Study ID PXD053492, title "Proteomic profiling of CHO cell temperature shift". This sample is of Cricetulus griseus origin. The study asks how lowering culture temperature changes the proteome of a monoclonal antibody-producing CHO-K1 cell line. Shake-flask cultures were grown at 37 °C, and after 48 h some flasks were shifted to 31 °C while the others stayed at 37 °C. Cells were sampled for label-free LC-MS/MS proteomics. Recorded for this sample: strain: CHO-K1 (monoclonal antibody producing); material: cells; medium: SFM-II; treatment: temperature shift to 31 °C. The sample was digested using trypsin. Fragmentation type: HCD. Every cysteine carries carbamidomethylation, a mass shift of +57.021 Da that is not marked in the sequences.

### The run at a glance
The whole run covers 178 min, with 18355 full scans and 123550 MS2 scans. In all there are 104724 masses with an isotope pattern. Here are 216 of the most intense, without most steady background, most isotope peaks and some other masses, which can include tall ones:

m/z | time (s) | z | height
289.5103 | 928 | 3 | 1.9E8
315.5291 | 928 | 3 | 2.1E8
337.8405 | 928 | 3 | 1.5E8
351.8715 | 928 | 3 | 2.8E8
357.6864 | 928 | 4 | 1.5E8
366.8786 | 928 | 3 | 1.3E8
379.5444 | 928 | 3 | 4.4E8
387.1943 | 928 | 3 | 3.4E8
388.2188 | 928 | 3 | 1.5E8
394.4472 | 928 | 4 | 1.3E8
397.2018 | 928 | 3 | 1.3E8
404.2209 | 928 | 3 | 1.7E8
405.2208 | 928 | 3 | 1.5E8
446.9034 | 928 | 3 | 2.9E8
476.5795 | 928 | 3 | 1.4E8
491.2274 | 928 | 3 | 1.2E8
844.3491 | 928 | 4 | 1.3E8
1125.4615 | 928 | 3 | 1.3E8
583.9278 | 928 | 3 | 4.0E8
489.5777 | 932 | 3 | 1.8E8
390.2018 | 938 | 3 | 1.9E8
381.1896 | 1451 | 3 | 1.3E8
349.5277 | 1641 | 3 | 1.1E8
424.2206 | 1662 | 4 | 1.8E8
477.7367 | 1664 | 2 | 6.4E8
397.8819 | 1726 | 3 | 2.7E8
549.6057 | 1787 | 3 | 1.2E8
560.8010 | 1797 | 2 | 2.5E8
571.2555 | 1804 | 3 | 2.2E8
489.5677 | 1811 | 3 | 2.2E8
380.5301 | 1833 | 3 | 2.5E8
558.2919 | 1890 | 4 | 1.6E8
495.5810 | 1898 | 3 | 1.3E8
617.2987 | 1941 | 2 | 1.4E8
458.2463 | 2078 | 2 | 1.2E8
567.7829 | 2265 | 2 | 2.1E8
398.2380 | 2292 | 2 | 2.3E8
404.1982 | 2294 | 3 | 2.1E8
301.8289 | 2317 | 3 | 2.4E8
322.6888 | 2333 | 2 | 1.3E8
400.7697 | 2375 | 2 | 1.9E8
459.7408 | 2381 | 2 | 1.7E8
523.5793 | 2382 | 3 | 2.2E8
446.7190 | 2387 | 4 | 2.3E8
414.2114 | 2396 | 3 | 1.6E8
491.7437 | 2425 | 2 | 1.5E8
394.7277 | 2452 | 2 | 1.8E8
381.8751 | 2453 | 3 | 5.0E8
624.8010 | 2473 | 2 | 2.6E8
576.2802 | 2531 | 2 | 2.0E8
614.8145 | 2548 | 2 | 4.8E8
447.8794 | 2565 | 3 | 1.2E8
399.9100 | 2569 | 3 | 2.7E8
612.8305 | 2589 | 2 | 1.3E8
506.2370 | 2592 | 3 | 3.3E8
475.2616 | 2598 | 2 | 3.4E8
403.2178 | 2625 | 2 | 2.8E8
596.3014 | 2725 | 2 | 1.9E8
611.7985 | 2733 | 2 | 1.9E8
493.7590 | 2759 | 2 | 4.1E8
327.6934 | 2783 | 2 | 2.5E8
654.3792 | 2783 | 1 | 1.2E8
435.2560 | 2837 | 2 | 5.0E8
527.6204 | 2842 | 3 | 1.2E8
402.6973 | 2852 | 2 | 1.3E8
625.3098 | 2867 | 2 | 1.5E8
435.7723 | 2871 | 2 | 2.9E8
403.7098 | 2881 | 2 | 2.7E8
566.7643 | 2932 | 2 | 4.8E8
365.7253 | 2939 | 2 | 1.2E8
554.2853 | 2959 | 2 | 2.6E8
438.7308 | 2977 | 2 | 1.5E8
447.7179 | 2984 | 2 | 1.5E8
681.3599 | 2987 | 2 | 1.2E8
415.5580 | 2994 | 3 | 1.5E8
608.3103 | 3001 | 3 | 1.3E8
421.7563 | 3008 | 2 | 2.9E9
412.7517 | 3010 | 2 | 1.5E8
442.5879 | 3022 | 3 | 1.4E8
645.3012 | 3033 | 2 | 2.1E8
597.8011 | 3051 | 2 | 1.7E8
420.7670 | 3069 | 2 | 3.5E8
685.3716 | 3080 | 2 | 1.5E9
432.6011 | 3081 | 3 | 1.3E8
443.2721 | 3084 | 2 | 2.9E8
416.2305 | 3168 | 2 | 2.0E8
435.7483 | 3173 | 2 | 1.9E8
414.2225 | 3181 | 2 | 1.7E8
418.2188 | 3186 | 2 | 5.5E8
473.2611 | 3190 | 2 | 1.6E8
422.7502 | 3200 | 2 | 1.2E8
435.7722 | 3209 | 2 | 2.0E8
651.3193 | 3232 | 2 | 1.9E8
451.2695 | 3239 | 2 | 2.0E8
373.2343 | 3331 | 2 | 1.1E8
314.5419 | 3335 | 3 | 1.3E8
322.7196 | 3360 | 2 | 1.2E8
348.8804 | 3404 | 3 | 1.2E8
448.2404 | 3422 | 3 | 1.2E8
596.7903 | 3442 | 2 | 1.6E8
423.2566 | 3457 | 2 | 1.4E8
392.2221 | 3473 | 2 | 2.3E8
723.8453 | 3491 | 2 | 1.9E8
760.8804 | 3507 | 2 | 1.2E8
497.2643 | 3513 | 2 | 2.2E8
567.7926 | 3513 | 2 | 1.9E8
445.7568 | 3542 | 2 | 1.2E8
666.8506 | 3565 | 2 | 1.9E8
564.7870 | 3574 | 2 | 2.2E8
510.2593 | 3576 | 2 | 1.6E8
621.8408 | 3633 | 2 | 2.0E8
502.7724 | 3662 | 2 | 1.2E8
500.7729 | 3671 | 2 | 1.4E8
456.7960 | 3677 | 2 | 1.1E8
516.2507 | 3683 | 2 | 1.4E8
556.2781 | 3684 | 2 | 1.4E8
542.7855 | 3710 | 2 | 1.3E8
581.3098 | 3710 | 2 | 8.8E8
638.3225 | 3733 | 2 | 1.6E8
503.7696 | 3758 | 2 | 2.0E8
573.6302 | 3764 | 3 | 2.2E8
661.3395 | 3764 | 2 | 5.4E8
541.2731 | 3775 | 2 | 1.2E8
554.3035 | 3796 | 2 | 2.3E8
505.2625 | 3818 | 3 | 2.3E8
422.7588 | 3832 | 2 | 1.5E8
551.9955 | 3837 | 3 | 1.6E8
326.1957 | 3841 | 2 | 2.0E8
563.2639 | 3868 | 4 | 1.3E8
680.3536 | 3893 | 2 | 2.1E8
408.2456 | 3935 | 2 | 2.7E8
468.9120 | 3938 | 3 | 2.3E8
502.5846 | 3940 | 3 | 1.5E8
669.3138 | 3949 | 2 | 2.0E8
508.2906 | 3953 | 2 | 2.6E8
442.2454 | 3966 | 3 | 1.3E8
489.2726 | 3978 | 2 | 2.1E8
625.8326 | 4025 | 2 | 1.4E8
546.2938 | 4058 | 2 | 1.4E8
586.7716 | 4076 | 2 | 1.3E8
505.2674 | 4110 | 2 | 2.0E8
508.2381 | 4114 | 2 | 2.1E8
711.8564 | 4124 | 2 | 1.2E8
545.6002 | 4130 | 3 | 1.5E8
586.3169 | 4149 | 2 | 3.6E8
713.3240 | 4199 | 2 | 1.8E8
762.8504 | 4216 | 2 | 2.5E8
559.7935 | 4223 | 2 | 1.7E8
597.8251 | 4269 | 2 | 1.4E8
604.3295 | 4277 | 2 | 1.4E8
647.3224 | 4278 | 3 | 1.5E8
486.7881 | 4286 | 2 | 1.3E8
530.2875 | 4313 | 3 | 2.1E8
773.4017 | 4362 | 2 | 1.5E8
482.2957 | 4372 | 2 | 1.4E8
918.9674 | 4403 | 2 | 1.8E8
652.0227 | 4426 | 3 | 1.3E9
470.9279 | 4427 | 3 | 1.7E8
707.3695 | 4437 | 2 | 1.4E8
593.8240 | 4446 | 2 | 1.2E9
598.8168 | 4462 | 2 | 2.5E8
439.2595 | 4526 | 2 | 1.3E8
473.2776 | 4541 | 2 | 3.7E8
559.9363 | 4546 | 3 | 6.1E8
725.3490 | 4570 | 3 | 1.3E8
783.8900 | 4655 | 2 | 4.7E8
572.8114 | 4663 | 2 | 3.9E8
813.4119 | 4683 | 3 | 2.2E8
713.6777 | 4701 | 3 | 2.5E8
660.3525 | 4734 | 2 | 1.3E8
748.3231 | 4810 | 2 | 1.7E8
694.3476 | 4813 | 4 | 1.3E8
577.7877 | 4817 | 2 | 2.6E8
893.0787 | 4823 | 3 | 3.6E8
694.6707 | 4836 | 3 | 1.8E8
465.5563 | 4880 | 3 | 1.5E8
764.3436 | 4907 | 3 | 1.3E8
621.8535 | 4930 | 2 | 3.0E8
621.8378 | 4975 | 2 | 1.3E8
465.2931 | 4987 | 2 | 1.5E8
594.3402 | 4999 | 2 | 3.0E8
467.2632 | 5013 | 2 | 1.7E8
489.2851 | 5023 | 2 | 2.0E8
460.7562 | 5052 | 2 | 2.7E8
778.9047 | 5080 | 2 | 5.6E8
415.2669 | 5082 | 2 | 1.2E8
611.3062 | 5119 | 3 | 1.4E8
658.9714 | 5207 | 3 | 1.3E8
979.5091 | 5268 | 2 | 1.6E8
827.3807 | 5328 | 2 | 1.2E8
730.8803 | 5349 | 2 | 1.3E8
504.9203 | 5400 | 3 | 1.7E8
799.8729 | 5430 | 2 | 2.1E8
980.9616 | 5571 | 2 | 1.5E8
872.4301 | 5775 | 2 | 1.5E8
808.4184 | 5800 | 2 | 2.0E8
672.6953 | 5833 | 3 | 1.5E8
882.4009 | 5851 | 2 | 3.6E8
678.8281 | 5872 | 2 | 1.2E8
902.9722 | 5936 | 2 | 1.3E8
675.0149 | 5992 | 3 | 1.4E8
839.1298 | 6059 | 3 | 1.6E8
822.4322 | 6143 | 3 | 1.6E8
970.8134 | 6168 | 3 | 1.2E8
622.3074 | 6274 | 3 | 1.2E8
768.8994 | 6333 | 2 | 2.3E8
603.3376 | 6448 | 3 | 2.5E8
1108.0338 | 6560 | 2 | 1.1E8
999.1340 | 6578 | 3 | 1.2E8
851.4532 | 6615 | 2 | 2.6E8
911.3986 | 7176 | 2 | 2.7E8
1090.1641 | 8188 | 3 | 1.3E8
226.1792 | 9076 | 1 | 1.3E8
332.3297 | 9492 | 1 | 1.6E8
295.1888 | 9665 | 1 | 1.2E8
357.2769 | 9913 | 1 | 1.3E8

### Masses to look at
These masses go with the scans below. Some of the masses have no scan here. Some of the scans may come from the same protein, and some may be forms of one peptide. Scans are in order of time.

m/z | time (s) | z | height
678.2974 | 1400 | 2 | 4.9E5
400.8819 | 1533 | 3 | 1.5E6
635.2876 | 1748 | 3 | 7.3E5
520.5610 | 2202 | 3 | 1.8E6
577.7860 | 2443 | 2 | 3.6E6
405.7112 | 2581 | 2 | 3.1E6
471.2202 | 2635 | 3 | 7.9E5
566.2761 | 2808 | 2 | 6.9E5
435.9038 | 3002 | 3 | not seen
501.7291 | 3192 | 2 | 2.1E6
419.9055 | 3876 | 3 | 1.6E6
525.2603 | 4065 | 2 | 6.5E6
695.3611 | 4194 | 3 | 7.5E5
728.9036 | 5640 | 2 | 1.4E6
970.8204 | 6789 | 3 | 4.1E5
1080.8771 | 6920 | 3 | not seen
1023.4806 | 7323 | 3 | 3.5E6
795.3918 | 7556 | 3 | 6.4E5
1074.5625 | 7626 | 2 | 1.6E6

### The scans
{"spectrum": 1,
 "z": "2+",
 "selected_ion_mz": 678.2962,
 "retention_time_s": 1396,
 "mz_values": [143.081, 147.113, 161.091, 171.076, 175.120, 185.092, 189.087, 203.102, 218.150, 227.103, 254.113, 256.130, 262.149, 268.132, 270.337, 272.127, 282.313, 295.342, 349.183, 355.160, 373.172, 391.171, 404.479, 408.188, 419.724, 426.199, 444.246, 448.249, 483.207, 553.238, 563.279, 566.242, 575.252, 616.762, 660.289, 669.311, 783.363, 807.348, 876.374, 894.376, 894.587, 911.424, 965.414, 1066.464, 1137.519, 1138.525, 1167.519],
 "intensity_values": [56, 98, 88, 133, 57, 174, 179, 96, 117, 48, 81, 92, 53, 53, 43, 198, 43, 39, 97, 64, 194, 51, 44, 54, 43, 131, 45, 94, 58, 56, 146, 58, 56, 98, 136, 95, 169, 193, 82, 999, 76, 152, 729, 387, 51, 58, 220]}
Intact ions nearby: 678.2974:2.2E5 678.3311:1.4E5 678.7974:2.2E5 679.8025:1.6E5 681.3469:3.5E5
Assignment: STTTASEDDVSSR
ID confidence: high
Runners-up: n/a
From: PRKC apoptosis WT1 regulator protein isoform X2 (Pawr, A0A8C2LVC2)
Explained peaks: 175.120 (y1+), 262.149 (y2+), 349.183 (y3+), 448.249 (y4+), 563.279 (y5+), 807.348 (y7+), 894.376 (y8+), 965.414 (y9+), 483.207 (y9++), 1066.464 (y10+), 1167.519 (y11+), 189.087 (b2+), 876.374 (y8-H2O+), 575.252 (y11-H2O++), 171.076 (b2-H2O+), 272.127 (b3-H2O+), 373.172 (b4-H2O+), 660.289 (b7-H2O+), 161.091 (a2+), 185.092 (int. TT-H2O), 203.102 (int. TT)

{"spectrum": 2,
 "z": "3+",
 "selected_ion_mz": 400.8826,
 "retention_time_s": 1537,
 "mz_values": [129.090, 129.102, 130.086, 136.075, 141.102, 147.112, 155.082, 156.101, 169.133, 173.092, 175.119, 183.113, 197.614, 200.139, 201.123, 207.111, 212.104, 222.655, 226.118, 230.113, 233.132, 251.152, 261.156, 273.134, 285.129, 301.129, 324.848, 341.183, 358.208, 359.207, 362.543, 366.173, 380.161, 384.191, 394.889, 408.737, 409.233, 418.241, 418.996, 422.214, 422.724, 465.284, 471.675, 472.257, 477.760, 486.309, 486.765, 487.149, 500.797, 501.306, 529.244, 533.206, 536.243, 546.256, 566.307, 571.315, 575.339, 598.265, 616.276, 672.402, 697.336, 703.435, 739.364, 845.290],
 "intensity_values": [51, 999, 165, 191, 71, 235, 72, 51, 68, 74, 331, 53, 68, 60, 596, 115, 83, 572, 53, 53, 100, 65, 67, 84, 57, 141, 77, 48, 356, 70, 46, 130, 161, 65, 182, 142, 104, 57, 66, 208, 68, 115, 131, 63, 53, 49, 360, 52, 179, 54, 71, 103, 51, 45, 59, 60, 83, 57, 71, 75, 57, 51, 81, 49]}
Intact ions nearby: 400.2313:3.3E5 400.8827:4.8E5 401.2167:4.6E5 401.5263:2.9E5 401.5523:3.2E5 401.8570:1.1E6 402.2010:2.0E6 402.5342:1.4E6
Assignment: DIHYSVKPNK
ID confidence: high
Runners-up: n/a
From: Ribosome maturation protein SBDS (Sbds, A0A061I714)
Explained peaks: 147.112 (y1+), 261.156 (y2+), 358.208 (y3+), 486.309 (y4+), 672.402 (y6+), 418.241 (y7++), 486.765 (y8++), 324.848 (y8+++), 362.543 (y9+++), 366.173 (b3+), 529.244 (b4+), 616.276 (b5+), 422.214 (b7++), 129.102 (y1-H2O+), 130.086 (y1-NH3+), 341.183 (y3-NH3+), 409.233 (y7-H2O++), 477.760 (y8-H2O++), 598.265 (b5-H2O+), 697.336 (b6-H2O+), 201.123 (a2+), 136.075 (imm. Y)

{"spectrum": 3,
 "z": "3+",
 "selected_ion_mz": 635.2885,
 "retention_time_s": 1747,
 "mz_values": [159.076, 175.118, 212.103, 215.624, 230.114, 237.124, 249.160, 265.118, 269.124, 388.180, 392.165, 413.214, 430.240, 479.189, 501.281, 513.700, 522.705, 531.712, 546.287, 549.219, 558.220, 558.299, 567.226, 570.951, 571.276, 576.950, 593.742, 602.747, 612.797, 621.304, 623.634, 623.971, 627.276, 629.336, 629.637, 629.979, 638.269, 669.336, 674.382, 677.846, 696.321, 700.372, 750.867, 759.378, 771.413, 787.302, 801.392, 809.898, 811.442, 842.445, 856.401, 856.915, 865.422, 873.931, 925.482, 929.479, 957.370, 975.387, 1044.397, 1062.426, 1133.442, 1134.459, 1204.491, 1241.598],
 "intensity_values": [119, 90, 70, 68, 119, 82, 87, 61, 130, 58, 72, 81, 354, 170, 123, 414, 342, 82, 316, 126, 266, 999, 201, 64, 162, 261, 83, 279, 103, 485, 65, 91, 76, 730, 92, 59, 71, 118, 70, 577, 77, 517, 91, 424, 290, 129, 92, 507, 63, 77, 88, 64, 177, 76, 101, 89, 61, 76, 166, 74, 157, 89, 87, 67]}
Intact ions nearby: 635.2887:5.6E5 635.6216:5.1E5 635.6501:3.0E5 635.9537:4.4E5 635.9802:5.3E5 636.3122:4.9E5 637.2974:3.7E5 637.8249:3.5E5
Assignment: RPEDECSTSAAAAGAPASR
ID confidence: high
Runners-up: n/a
From: PRKC apoptosis WT1 regulator protein isoform X2 (Pawr, A0A8C2LVC2)
Explained peaks: 175.118 (y1+), 430.240 (y4+), 215.624 (y4++), 501.281 (y5+), 558.299 (y6+), 629.336 (y7+), 700.372 (y8+), 771.413 (y9+), 842.445 (y10+), 929.479 (y11+), 627.276 (b5+), 787.302 (b6+), 975.387 (b8+), 1062.426 (b9+), 531.712 (b9++), 1133.442 (b10+), 567.226 (b10++), 1204.491 (b11+), 602.747 (b11++), 638.269 (b12++), 413.214 (y4-NH3+), 957.370 (b8-H2O+), 479.189 (b8-H2O++), 1044.397 (b9-H2O+), 522.705 (b9-H2O++), 558.220 (b10-H2O++), 593.742 (b11-H2O++), 159.076 (int. SA), 212.103 (int. SAA-H2O), 230.114 (int. SAA)

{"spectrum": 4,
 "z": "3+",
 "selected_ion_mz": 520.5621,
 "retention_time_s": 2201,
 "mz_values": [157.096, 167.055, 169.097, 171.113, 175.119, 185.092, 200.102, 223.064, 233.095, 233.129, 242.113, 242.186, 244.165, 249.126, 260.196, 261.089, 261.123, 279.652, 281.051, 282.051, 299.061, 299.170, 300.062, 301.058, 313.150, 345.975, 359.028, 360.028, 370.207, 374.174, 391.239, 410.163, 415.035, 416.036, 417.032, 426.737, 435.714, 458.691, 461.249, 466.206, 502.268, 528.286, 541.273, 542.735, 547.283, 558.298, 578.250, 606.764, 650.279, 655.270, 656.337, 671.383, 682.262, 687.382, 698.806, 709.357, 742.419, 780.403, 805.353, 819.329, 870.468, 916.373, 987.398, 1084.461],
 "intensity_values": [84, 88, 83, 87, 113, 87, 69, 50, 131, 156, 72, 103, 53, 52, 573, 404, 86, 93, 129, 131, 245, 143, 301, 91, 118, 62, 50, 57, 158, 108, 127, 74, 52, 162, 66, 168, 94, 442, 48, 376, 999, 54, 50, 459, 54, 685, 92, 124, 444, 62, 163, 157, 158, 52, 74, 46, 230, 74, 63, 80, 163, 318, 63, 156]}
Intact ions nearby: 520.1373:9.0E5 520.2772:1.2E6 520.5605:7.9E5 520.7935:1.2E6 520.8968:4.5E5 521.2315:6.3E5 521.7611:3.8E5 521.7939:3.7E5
Assignment: YPSGAPAPHCEMSR
ID confidence: high
Runners-up: n/a
From: Tapasin (I79_019241, G3I6W3)
Explained peaks: 175.119 (y1+), 682.262 (y5+), 410.163 (y6++), 916.373 (y7+), 458.691 (y7++), 1084.461 (y9+), 542.735 (y9++), 578.250 (y10++), 606.764 (y11++), 650.279 (y12++), 698.806 (y13++), 466.206 (y13+++), 261.123 (b2+), 233.129 (a2+), 242.113 (int. PSG), 313.150 (int. PSGA)

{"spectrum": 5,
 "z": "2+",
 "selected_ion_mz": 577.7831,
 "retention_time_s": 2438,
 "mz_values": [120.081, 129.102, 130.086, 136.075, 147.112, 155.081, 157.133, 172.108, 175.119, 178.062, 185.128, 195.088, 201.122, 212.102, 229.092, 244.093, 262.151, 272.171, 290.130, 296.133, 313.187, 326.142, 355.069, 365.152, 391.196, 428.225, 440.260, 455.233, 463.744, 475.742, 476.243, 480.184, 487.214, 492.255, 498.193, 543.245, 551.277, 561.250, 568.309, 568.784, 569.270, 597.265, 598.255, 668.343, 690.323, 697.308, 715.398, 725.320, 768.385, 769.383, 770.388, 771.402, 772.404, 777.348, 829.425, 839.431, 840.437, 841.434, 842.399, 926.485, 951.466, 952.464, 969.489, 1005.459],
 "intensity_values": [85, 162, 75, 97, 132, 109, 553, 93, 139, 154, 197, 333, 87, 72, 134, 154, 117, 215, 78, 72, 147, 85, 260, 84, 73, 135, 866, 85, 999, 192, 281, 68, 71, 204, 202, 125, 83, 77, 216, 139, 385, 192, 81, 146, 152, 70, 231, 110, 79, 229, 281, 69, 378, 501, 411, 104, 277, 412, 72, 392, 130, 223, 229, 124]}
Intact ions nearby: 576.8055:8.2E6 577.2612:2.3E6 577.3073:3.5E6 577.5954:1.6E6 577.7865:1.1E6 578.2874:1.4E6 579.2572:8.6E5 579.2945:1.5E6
Assignment: GGGGPGGFQPAPR
ID confidence: fairly high
Runners-up: n/a
From: Purine rich element binding protein B (A0A8C2L9N9)
Explained peaks: 175.119 (y1+), 272.171 (y2+), 440.260 (y4+), 568.309 (y5+), 715.398 (y6+), 772.404 (y7+), 829.425 (y8+), 926.485 (y9+), 463.744 (y9++), 492.255 (y10++), 229.092 (b4+), 326.142 (b5+), 455.233 (y9-NH3++), 365.152 (b6-H2O+), 697.308 (b9-H2O+), 568.784 (parent-H2O++), 569.270 (parent-NH3++), 155.081 (int. GP), 212.102 (int. GGP), 120.081 (imm. F)

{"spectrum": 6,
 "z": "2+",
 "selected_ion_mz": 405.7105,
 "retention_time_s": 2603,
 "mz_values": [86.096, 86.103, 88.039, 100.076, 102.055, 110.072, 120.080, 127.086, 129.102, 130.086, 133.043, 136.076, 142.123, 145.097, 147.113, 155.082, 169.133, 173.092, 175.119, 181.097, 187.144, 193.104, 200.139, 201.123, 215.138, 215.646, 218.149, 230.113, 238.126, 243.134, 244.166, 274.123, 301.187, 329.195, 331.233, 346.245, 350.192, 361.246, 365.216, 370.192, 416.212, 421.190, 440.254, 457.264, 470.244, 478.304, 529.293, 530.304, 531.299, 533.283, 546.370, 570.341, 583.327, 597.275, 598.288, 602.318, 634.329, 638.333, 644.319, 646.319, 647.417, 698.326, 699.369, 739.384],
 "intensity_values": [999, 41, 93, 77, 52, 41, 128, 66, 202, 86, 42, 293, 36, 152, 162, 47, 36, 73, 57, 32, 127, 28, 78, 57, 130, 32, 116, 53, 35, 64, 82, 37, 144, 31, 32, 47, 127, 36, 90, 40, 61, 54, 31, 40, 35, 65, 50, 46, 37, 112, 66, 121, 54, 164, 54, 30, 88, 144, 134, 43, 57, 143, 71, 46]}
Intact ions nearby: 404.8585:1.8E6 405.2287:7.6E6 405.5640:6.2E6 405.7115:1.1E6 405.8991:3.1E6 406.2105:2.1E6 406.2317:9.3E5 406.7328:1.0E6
Assignment: ATCLFAK
ID confidence: high
Runners-up: n/a
From: Lysosome-associated membrane glycoprotein 2 (LAMP2, P49130)
Explained peaks: 147.113 (y1+), 218.149 (y2+), 365.216 (y3+), 478.304 (y4+), 638.333 (y5+), 739.384 (y6+), 370.192 (y6++), 173.092 (b2+), 129.102 (y1-H2O+), 130.086 (y1-NH3+), 200.139 (y2-H2O+), 201.123 (y2-NH3+), 155.082 (b2-H2O+), 145.097 (a2+), 421.190 (int. CLF), 86.096 (imm. L/I), 120.080 (imm. F), 133.043 (imm. C(cam))

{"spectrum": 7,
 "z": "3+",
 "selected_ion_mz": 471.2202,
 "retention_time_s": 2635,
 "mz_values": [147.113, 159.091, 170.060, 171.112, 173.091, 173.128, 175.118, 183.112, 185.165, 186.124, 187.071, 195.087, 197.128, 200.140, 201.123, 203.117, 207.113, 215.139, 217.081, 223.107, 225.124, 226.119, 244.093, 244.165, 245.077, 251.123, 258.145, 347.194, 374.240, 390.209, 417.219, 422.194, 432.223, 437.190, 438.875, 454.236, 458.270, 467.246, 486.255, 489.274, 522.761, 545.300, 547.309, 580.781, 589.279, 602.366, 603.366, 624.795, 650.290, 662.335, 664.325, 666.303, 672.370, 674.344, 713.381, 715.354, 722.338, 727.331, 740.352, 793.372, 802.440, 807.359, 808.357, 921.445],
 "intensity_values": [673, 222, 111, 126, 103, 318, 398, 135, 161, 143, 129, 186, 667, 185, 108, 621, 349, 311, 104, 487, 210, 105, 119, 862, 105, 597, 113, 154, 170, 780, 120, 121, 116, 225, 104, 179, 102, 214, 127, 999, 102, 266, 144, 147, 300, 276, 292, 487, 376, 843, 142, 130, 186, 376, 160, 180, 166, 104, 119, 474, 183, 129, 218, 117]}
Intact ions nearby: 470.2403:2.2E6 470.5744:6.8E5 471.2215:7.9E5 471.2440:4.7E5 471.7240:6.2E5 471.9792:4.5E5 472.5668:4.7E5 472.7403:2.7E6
Assignment: YADEMKEIQER
ID confidence: high
Runners-up: n/a
From: Purine rich element binding protein B (A0A8C2L9N9)
Explained peaks: 175.118 (y1+), 432.223 (y3+), 545.300 (y4+), 674.344 (y5+), 802.440 (y6+), 467.246 (y7++), 589.279 (y9++), 624.795 (y10++), 522.761 (y8-H2O++), 207.113 (a2+)
Another precursor seems to contribute: GHNQPCLLVGTGR, charge 3, m/z 470.24; its peaks: 195.087 (b2+), 390.209 (y4+), 437.190 (b4+), 489.274 (y5+), 807.359 (b7+)

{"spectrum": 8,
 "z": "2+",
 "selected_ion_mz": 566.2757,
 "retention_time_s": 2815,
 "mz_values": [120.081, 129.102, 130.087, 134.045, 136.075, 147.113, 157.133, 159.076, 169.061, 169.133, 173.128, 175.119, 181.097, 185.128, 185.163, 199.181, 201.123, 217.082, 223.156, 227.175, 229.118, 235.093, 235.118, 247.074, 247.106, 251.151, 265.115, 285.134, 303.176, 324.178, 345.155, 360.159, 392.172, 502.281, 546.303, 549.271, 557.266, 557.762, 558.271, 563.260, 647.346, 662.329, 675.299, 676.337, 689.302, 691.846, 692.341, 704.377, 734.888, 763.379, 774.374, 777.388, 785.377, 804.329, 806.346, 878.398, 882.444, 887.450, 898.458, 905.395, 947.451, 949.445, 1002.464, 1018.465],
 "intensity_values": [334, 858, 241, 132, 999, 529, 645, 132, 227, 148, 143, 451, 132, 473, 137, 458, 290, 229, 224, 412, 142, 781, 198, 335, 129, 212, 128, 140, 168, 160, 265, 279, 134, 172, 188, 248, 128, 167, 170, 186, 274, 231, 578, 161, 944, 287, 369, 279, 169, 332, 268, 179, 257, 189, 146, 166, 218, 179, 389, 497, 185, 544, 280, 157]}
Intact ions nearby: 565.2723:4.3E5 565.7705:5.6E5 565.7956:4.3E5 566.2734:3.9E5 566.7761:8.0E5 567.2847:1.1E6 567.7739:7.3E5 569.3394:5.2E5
Assignment: LLTDPAEGCR
ID confidence: high
Runners-up: n/a
From: Dynein axonemal assembly factor 5 (Dnaaf5, A0A8C2M281)
Explained peaks: 175.119 (y1+), 392.172 (y3+), 689.302 (y6+), 345.155 (y6++), 804.329 (y7+), 1018.465 (y9+), 227.175 (b2+), 199.181 (a2+), 557.266 (parent-H2O++), 557.762 (parent-NH3++)

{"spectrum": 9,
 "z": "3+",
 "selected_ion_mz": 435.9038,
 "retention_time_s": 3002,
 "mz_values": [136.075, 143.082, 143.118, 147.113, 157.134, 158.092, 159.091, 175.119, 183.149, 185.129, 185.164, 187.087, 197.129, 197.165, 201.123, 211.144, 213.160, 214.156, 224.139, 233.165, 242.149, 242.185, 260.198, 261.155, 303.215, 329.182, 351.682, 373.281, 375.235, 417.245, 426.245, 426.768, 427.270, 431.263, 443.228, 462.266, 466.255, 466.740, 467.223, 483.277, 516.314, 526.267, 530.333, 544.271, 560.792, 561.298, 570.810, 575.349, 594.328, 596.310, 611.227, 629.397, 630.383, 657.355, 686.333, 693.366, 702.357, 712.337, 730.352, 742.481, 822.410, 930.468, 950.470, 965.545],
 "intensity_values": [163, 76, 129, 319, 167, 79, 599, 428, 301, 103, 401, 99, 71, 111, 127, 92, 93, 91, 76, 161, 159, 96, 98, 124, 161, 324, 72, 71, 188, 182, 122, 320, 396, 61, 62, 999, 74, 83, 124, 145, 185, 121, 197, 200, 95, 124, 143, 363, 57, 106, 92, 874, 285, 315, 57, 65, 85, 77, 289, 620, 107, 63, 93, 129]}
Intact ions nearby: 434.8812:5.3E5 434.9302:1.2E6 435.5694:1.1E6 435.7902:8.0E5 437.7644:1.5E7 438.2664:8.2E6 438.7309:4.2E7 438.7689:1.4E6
Assignment: KAEGGTWLSTVR picked at isotope +1
ID confidence: high
Runners-up: n/a
From: Tapasin (I79_019241, G3I6W3)
Explained peaks: 175.119 (y1+), 375.235 (y3+), 462.266 (y4+), 575.349 (y5+), 329.182 (b3+), 443.228 (b5+), 544.271 (b6+), 730.352 (b7+), 930.468 (b9+), 158.092 (y1-NH3+), 526.267 (b6-H2O+), 712.337 (b7-H2O+), 702.357 (a7+), 159.091 (imm. W)

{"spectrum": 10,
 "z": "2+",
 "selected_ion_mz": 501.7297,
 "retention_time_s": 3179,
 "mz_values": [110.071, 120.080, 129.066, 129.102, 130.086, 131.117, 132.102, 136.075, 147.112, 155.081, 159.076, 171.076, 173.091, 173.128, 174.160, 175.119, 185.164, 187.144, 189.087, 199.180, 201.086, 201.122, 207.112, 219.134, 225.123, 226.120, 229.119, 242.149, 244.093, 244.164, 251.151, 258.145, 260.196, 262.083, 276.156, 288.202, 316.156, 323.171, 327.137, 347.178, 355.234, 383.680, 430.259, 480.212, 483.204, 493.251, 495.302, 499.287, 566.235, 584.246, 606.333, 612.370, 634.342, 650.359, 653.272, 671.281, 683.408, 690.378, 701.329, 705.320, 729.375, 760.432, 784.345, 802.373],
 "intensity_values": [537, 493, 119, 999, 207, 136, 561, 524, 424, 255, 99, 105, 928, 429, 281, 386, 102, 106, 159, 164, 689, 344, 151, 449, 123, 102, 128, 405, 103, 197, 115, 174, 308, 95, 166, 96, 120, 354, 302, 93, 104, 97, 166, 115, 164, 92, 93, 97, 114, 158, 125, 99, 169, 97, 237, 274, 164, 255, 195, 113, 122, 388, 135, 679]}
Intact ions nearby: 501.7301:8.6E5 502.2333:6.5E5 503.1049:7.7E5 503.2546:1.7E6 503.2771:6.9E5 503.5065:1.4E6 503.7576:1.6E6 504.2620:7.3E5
Assignment: AEPPQCTSL
ID confidence: high
Runners-up: n/a
From: Small ribosomal subunit protein RACK1 (Rack1, A0A8C2MBB0)
Explained peaks: 132.102 (y1+), 219.134 (y2+), 480.212 (y4+), 705.320 (y6+), 802.373 (y7+), 201.086 (b2+), 201.122 (y2-H2O+), 173.091 (a2+), 323.171 (int. PPQ), 483.204 (int. PPQC), 584.246 (int. PPQCT), 671.281 (int. PPQCTS)

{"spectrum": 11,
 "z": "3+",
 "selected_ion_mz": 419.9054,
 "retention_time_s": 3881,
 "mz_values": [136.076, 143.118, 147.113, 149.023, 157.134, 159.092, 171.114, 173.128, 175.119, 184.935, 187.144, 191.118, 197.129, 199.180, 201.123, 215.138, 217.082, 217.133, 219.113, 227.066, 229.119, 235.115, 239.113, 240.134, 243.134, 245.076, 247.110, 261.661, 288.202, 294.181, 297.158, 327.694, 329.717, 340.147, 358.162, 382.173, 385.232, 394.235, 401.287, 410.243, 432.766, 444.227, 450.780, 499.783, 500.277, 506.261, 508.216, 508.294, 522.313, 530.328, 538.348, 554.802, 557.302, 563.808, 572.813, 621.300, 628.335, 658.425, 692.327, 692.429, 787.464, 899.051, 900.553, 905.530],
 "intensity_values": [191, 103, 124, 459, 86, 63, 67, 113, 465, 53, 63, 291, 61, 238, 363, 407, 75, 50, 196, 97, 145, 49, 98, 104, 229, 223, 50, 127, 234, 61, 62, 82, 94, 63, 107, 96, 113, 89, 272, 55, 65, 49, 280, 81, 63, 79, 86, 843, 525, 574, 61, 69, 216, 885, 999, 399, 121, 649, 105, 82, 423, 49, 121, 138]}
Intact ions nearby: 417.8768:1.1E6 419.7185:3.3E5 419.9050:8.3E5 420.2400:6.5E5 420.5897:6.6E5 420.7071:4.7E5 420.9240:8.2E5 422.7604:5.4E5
Assignment: IEDLEKEIIR
ID confidence: high
Runners-up: n/a
From: PRKC apoptosis WT1 regulator protein isoform X2 (Pawr, A0A8C2LVC2)
Explained peaks: 175.119 (y1+), 288.202 (y2+), 401.287 (y3+), 530.328 (y4+), 658.425 (y5+), 329.717 (y5++), 787.464 (y6+), 394.235 (y6++), 900.553 (y7+), 450.780 (y7++), 508.294 (y8++), 572.813 (y9++), 243.134 (b2+), 358.162 (b3+), 385.232 (y6-H2O++), 499.783 (y8-NH3++), 563.808 (y9-H2O++), 340.147 (b3-H2O+), 215.138 (a2+), 201.123 (int. DL-CO), 217.082 (int. ED-CO), 227.066 (int. ED-H2O), 229.119 (int. DL), 245.076 (int. ED)

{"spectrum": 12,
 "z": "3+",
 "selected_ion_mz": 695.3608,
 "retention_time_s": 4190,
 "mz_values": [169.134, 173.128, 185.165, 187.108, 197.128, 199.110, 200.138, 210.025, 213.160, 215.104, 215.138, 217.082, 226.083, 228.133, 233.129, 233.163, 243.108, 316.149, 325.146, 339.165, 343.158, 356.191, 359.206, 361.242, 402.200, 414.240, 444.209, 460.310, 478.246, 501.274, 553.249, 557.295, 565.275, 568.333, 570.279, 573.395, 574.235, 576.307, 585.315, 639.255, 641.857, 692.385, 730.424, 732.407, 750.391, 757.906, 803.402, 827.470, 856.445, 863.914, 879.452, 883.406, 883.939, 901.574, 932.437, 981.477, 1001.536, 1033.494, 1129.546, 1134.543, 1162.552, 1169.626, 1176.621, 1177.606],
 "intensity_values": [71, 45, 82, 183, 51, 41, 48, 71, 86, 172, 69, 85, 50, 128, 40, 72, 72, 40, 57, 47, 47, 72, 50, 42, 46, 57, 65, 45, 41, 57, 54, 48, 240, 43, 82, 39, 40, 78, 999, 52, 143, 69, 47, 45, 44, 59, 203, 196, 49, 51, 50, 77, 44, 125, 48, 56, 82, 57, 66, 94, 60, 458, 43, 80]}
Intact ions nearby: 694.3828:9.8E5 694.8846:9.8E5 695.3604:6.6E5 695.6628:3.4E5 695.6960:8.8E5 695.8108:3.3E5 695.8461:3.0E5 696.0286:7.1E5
Assignment: DVINQMTIPASSPATAKPSR
ID confidence: fairly high
Runners-up: n/a
From: La-related protein 4 isoform X2 (Larp4, A0A9J7JC52)
Explained peaks: 359.206 (y3+), 730.424 (y7+), 827.470 (y8+), 414.240 (y8++), 1001.536 (y10+), 501.274 (y10++), 1169.626 (y12+), 585.315 (y12++), 641.857 (y13++), 692.385 (y14++), 757.906 (y15++), 215.104 (b2+), 570.279 (b5+), 576.307 (y12-H2O++), 187.108 (a2+), 185.165 (int. VI-CO), 197.128 (int. TI-H2O), 200.138 (int. AK), 213.160 (int. VI), 215.138 (int. TI), 228.133 (int. IN), 243.108 (int. NQ), 343.158 (int. PASS), 356.191 (int. INQ)

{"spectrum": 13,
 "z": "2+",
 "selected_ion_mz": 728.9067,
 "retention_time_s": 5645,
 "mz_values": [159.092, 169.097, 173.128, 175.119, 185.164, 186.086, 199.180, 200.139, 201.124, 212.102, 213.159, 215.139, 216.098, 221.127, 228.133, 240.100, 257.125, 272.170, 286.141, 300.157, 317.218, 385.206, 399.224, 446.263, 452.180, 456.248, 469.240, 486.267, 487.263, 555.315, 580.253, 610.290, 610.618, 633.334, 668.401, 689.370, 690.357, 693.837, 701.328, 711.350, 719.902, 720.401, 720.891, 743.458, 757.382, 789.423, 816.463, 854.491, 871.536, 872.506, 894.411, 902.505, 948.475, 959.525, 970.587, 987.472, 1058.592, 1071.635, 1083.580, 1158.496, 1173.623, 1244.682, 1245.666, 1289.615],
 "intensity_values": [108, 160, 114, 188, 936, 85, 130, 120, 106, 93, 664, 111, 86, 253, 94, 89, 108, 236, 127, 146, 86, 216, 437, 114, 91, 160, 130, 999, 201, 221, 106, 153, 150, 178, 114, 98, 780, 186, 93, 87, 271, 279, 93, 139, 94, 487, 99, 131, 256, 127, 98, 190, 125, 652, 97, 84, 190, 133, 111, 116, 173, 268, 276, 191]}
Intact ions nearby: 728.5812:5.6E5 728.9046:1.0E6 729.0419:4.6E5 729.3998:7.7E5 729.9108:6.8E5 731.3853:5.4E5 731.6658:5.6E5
Assignment: VIADVGLVGFPNAGK
ID confidence: high
Runners-up: n/a
From: GTP-binding protein 10 (Gtpbp10, G3HL83)
Explained peaks: 486.267 (y5+), 633.334 (y6+), 690.357 (y7+), 789.423 (y8+), 902.505 (y9+), 959.525 (y10+), 1058.592 (y11+), 1173.623 (y12+), 213.159 (b2+), 399.224 (b4+), 555.315 (b6+), 668.401 (b7+), 469.240 (y5-NH3+), 185.164 (a2+), 719.902 (parent-H2O++), 720.401 (parent-NH3++), 212.102 (int. PN), 286.141 (int. ADV), 300.157 (int. IAD), 385.206 (int. DVGL)
Another precursor seems to contribute: QGAETVQALLEVAK, charge 2, m/z 728.90; its peaks: 186.086 (b2+), 257.125 (b3+), 317.218 (y3+), 446.263 (y4+), 970.587 (y9+), 1071.635 (y10+)

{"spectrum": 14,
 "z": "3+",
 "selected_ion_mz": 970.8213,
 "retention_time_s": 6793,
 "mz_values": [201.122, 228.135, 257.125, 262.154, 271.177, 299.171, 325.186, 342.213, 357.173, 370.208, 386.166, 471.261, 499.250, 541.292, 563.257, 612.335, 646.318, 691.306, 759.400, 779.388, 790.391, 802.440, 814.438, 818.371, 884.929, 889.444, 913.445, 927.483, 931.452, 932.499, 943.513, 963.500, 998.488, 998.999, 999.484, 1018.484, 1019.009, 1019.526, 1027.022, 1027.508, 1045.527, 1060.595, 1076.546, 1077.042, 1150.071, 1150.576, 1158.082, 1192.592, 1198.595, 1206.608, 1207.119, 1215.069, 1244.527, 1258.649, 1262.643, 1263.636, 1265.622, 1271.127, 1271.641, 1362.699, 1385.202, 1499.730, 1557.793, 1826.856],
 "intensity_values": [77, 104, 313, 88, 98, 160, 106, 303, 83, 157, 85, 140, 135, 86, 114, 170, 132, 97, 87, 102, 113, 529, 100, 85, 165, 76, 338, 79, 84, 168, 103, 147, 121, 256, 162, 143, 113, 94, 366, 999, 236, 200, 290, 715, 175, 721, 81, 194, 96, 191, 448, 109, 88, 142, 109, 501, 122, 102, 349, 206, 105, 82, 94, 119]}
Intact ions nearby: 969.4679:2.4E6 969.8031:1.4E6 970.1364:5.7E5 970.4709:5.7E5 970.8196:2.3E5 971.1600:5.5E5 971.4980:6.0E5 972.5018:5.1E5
Assignment: AAGGIELFVGGIGPDGHVAFNEPGSSLVSR
ID confidence: high
Runners-up: n/a
From: Glucosamine-6-phosphate isomerase (Gnpda1, A0A8C2N460)
Explained peaks: 262.154 (y2+), 802.440 (y8+), 1045.527 (y10+), 1192.592 (y11+), 1263.636 (y12+), 1362.699 (y13+), 884.929 (y17++), 913.445 (y18++), 998.488 (y20++), 1027.022 (y21++), 1076.546 (y22++), 1150.071 (y23++), 1206.608 (y24++), 1271.127 (y25++), 257.125 (b4+), 370.208 (b5+), 499.250 (b6+), 612.335 (b7+), 759.400 (b8+), 1027.508 (y10-H2O+), 1018.484 (y21-NH3++), 1262.643 (y25-NH3++), 342.213 (a5+), 201.122 (int. SL), 228.135 (int. GGI), 299.171 (int. AGGI), 325.186 (int. GIGP), 1077.042 (y22++ isotope), 1207.119 (y24++ isotope)

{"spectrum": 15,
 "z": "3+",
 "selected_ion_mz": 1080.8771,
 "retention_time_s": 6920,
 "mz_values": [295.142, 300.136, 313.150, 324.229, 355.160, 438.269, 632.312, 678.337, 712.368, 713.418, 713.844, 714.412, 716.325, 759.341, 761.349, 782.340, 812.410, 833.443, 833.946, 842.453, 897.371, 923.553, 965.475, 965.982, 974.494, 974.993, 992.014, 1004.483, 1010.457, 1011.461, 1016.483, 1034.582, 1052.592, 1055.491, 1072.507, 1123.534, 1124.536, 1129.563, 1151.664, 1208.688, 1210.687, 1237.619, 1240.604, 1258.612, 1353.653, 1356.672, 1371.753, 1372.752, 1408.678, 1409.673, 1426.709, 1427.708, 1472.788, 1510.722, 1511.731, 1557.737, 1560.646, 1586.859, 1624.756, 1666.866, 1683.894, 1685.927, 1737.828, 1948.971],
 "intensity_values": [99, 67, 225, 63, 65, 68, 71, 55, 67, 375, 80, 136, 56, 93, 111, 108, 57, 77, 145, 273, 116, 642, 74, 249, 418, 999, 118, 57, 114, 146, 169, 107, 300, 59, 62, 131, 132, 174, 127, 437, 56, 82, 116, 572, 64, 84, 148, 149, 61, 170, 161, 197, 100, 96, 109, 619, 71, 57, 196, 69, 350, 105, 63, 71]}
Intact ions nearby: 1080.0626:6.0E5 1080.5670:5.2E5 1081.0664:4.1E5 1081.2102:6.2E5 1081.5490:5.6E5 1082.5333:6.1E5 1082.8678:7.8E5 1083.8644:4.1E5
Assignment: KDEGLTN[+0.9840]GSILEPAMPNTYGVEPLPQEVLK
ID confidence: fairly high
Runners-up: n/a
From: DNA replication licensing factor MCM2 (Mcm2, G3H7V9)
Explained peaks: 713.418 (y6+), 923.553 (y8+), 1052.592 (y9+), 1151.664 (y10+), 1208.688 (y11+), 1371.753 (y12+), 1472.788 (y13+), 1586.859 (y14+), 1683.894 (y15+), 842.453 (y15++), 992.014 (y18++), 759.341 (b7+), 1016.483 (b10+), 1129.563 (b11+), 1258.612 (b12+), 678.337 (b13++), 1426.709 (b14+), 713.844 (b14++), 1557.737 (b15+), 1034.582 (y9-H2O+), 1666.866 (y15-NH3+), 833.443 (y15-H2O++), 833.946 (y15-NH3++), 355.160 (b3-H2O+), 1240.604 (b12-H2O+), 1408.678 (b14-H2O+), 1409.673 (b14-NH3+), 295.142 (int. PNT-H2O), 300.136 (int. PAM), 313.150 (int. PNT), 1372.752 (y12+ isotope), 1427.708 (b14+ isotope)

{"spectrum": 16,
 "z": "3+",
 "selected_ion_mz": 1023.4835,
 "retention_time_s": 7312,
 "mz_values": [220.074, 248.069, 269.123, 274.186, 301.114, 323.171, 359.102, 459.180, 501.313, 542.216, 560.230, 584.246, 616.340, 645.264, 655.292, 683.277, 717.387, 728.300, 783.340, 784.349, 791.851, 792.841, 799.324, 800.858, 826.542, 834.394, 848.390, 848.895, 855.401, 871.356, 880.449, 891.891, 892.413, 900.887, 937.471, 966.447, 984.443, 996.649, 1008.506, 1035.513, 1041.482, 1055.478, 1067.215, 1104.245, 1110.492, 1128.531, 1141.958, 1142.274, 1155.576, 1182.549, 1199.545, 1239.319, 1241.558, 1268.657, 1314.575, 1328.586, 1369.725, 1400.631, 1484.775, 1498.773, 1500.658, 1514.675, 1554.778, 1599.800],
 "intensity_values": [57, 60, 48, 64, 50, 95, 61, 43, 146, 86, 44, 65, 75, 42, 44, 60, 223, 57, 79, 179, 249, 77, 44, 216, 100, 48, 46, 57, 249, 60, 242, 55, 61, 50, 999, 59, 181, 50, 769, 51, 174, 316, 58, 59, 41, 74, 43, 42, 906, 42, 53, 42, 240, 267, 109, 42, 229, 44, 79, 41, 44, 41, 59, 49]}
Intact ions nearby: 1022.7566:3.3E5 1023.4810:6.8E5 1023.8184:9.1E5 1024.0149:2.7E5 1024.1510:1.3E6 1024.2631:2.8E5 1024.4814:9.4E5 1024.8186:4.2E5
Assignment: AEPPQCTSLAWSADGQTLFAGYTDNLVR
ID confidence: high
Runners-up: n/a
From: Small ribosomal subunit protein RACK1 (Rack1, A0A8C2MBB0)
Explained peaks: 274.186 (y2+), 501.313 (y4+), 616.340 (y5+), 717.387 (y6+), 880.449 (y7+), 937.471 (y8+), 1008.506 (y9+), 1155.576 (y10+), 1268.657 (y11+), 1554.778 (y14+), 683.277 (b6+), 871.356 (b8+), 984.443 (b9+), 1055.478 (b10+), 1241.558 (b11+), 1328.586 (b12+), 301.114 (int. DGQ), 323.171 (int. PPQ), 584.246 (int. PPQCT)

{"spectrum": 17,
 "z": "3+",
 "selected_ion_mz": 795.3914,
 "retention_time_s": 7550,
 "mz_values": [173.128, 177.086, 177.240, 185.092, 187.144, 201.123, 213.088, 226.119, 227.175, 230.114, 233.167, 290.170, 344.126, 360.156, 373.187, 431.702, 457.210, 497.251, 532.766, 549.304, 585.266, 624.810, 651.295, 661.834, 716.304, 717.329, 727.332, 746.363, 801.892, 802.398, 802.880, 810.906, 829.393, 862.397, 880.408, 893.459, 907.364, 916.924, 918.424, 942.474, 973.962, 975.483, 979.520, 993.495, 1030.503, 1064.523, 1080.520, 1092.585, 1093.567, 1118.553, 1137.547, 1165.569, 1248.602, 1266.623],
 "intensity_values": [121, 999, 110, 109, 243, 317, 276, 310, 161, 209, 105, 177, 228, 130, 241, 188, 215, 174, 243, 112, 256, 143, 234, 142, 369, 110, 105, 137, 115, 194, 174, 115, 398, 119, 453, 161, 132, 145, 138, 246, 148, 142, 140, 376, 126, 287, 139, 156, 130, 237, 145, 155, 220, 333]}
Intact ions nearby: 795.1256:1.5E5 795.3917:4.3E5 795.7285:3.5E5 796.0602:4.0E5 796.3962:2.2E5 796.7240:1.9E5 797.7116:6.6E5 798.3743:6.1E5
Assignment: GHNGWVTQIATTPQFPDMILSA
ID confidence: fairly high
Runners-up: n/a
From: Small ribosomal subunit protein RACK1 (Rack1, A0A8C2MBB0)
Explained peaks: 177.086 (y2+), 290.170 (y3+), 746.363 (y7+), 1118.553 (y10+), 651.295 (b6+), 880.408 (b8+), 993.495 (b9+), 497.251 (b9++), 1064.523 (b10+), 532.766 (b10++), 1165.569 (b11+), 1266.623 (b12+), 862.397 (b8-H2O+), 431.702 (b8-H2O++), 975.483 (b9-H2O+), 1248.602 (b12-H2O+), 624.810 (b12-H2O++), 810.906 (b15-H2O++), 916.924 (b17-H2O++), 173.128 (int. VT-CO), 185.092 (int. PD-CO), 201.123 (int. VT), 213.088 (int. PD), 226.119 (int. PQ), 227.175 (int. IL), 230.114 (int. TQ), 344.126 (int. PDM), 360.156 (int. FPD), 373.187 (int. PQF), 457.210 (int. PDMI), 585.266 (int. PQFPD), 716.304 (int. PQFPDM)

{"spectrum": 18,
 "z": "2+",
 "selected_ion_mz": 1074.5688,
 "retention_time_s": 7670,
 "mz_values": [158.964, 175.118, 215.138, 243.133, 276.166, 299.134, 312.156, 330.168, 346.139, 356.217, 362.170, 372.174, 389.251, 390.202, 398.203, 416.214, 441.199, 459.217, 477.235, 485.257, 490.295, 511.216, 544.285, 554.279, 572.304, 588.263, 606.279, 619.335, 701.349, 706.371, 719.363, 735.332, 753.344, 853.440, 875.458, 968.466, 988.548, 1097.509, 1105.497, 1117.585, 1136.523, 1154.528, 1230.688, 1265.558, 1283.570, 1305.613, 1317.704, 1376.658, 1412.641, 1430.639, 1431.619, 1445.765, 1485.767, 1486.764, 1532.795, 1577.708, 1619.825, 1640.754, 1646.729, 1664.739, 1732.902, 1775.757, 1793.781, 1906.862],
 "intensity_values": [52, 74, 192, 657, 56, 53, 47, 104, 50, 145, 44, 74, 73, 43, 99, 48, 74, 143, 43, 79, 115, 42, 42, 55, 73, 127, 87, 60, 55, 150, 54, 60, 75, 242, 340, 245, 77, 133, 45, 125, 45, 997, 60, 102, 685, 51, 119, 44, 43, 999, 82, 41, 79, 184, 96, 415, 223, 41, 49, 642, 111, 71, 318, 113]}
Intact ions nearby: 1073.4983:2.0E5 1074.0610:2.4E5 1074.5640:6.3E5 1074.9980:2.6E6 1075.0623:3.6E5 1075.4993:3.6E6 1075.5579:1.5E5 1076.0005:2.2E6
Assignment: GSATVISSQSIEIPLDDIFR
ID confidence: fairly high
Runners-up: n/a
From: Lysosome-associated membrane glycoprotein 2 (LAMP2, P49130)
Explained peaks: 175.118 (y1+), 875.458 (y7+), 988.548 (y8+), 1117.585 (y9+), 1230.688 (y10+), 1317.704 (y11+), 1445.765 (y12+), 1532.795 (y13+), 1619.825 (y14+), 1732.902 (y15+), 416.214 (b5+), 299.134 (b4-H2O+), 398.203 (b5-H2O+)
Another precursor seems to contribute: IEIESFFEGEDFSETLTR, charge 2, m/z 1075.00; its peaks: 243.133 (b2+), 276.166 (y2+), 356.217 (b3+), 389.251 (y3+), 485.257 (b4+), 490.295 (y4+), 706.371 (y6+), 719.363 (b6+), 853.440 (y7+), 968.466 (y8+), 1097.509 (y9+), 1154.528 (y10+), 1283.570 (y11+), 1430.639 (y12+), 1577.708 (y13+), 1664.739 (y14+), 1793.781 (y15+), 1906.862 (y16+)

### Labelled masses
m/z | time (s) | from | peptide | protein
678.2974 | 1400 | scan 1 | STTTASEDDVSSR | Pawr
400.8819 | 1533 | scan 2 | DIHYSVKPNK | Sbds
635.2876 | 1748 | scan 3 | RPEDECSTSAAAAGAPASR | Pawr
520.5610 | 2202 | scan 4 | YPSGAPAPHCEMSR | Tapasin (G3I6W3)
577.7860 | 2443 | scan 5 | GGGGPGGFQPAPR | Purine rich element binding protein B (A0A8C2L9N9)
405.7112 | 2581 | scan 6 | ATCLFAK | LAMP2
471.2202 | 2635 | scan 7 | YADEMKEIQER | Purine rich element binding protein B (A0A8C2L9N9)
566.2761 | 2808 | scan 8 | LLTDPAEGCR | Dnaaf5
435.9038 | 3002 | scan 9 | KAEGGTWLSTVR picked at isotope +1 | Tapasin (G3I6W3)
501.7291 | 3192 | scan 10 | AEPPQCTSL | Rack1
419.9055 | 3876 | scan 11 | IEDLEKEIIR | Pawr
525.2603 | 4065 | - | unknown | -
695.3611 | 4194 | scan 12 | DVINQMTIPASSPATAKPSR | Larp4
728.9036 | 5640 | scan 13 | VIADVGLVGFPNAGK | Gtpbp10
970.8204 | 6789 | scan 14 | AAGGIELFVGGIGPDGHVAFNEPGSSLVSR | Gnpda1
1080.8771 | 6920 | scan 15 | KDEGLTN[+0.9840]GSILEPAMPNTYGVEPLPQEVLK | Mcm2
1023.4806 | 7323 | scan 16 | AEPPQCTSLAWSADGQTLFAGYTDNLVR | Rack1
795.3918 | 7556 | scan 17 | GHNGWVTQIATTPQFPDMILSA | Rack1
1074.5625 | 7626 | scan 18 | GSATVISSQSIEIPLDDIFR | LAMP2

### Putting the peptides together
- Scans 1, 3 and 11: 3 peptides of PRKC apoptosis WT1 regulator protein isoform X2 (Pawr, A0A8C2LVC2). These scans cover residues 98-116, 220-232 and 264-273 of its 332 residues.
- Scans 4 and 9: 2 peptides of Tapasin (I79_019241, G3I6W3). These scans cover residues 82-95 and 342-353 of its 483 residues.
- Scans 5 and 7: 2 peptides of Purine rich element binding protein B (A0A8C2L9N9). These scans cover residues 11-23 and 278-288 of its 315 residues.
- Scans 6 and 18: 2 peptides of Lysosome-associated membrane glycoprotein 2 (LAMP2, P49130). These scans cover residues 38-44 and 133-152 of its 410 residues.
- Scans 10, 16 and 17: 3 peptides of Small ribosomal subunit protein RACK1 (Rack1, A0A8C2MBB0). These scans cover residues 13-34 and 281-308 of its 317 residues.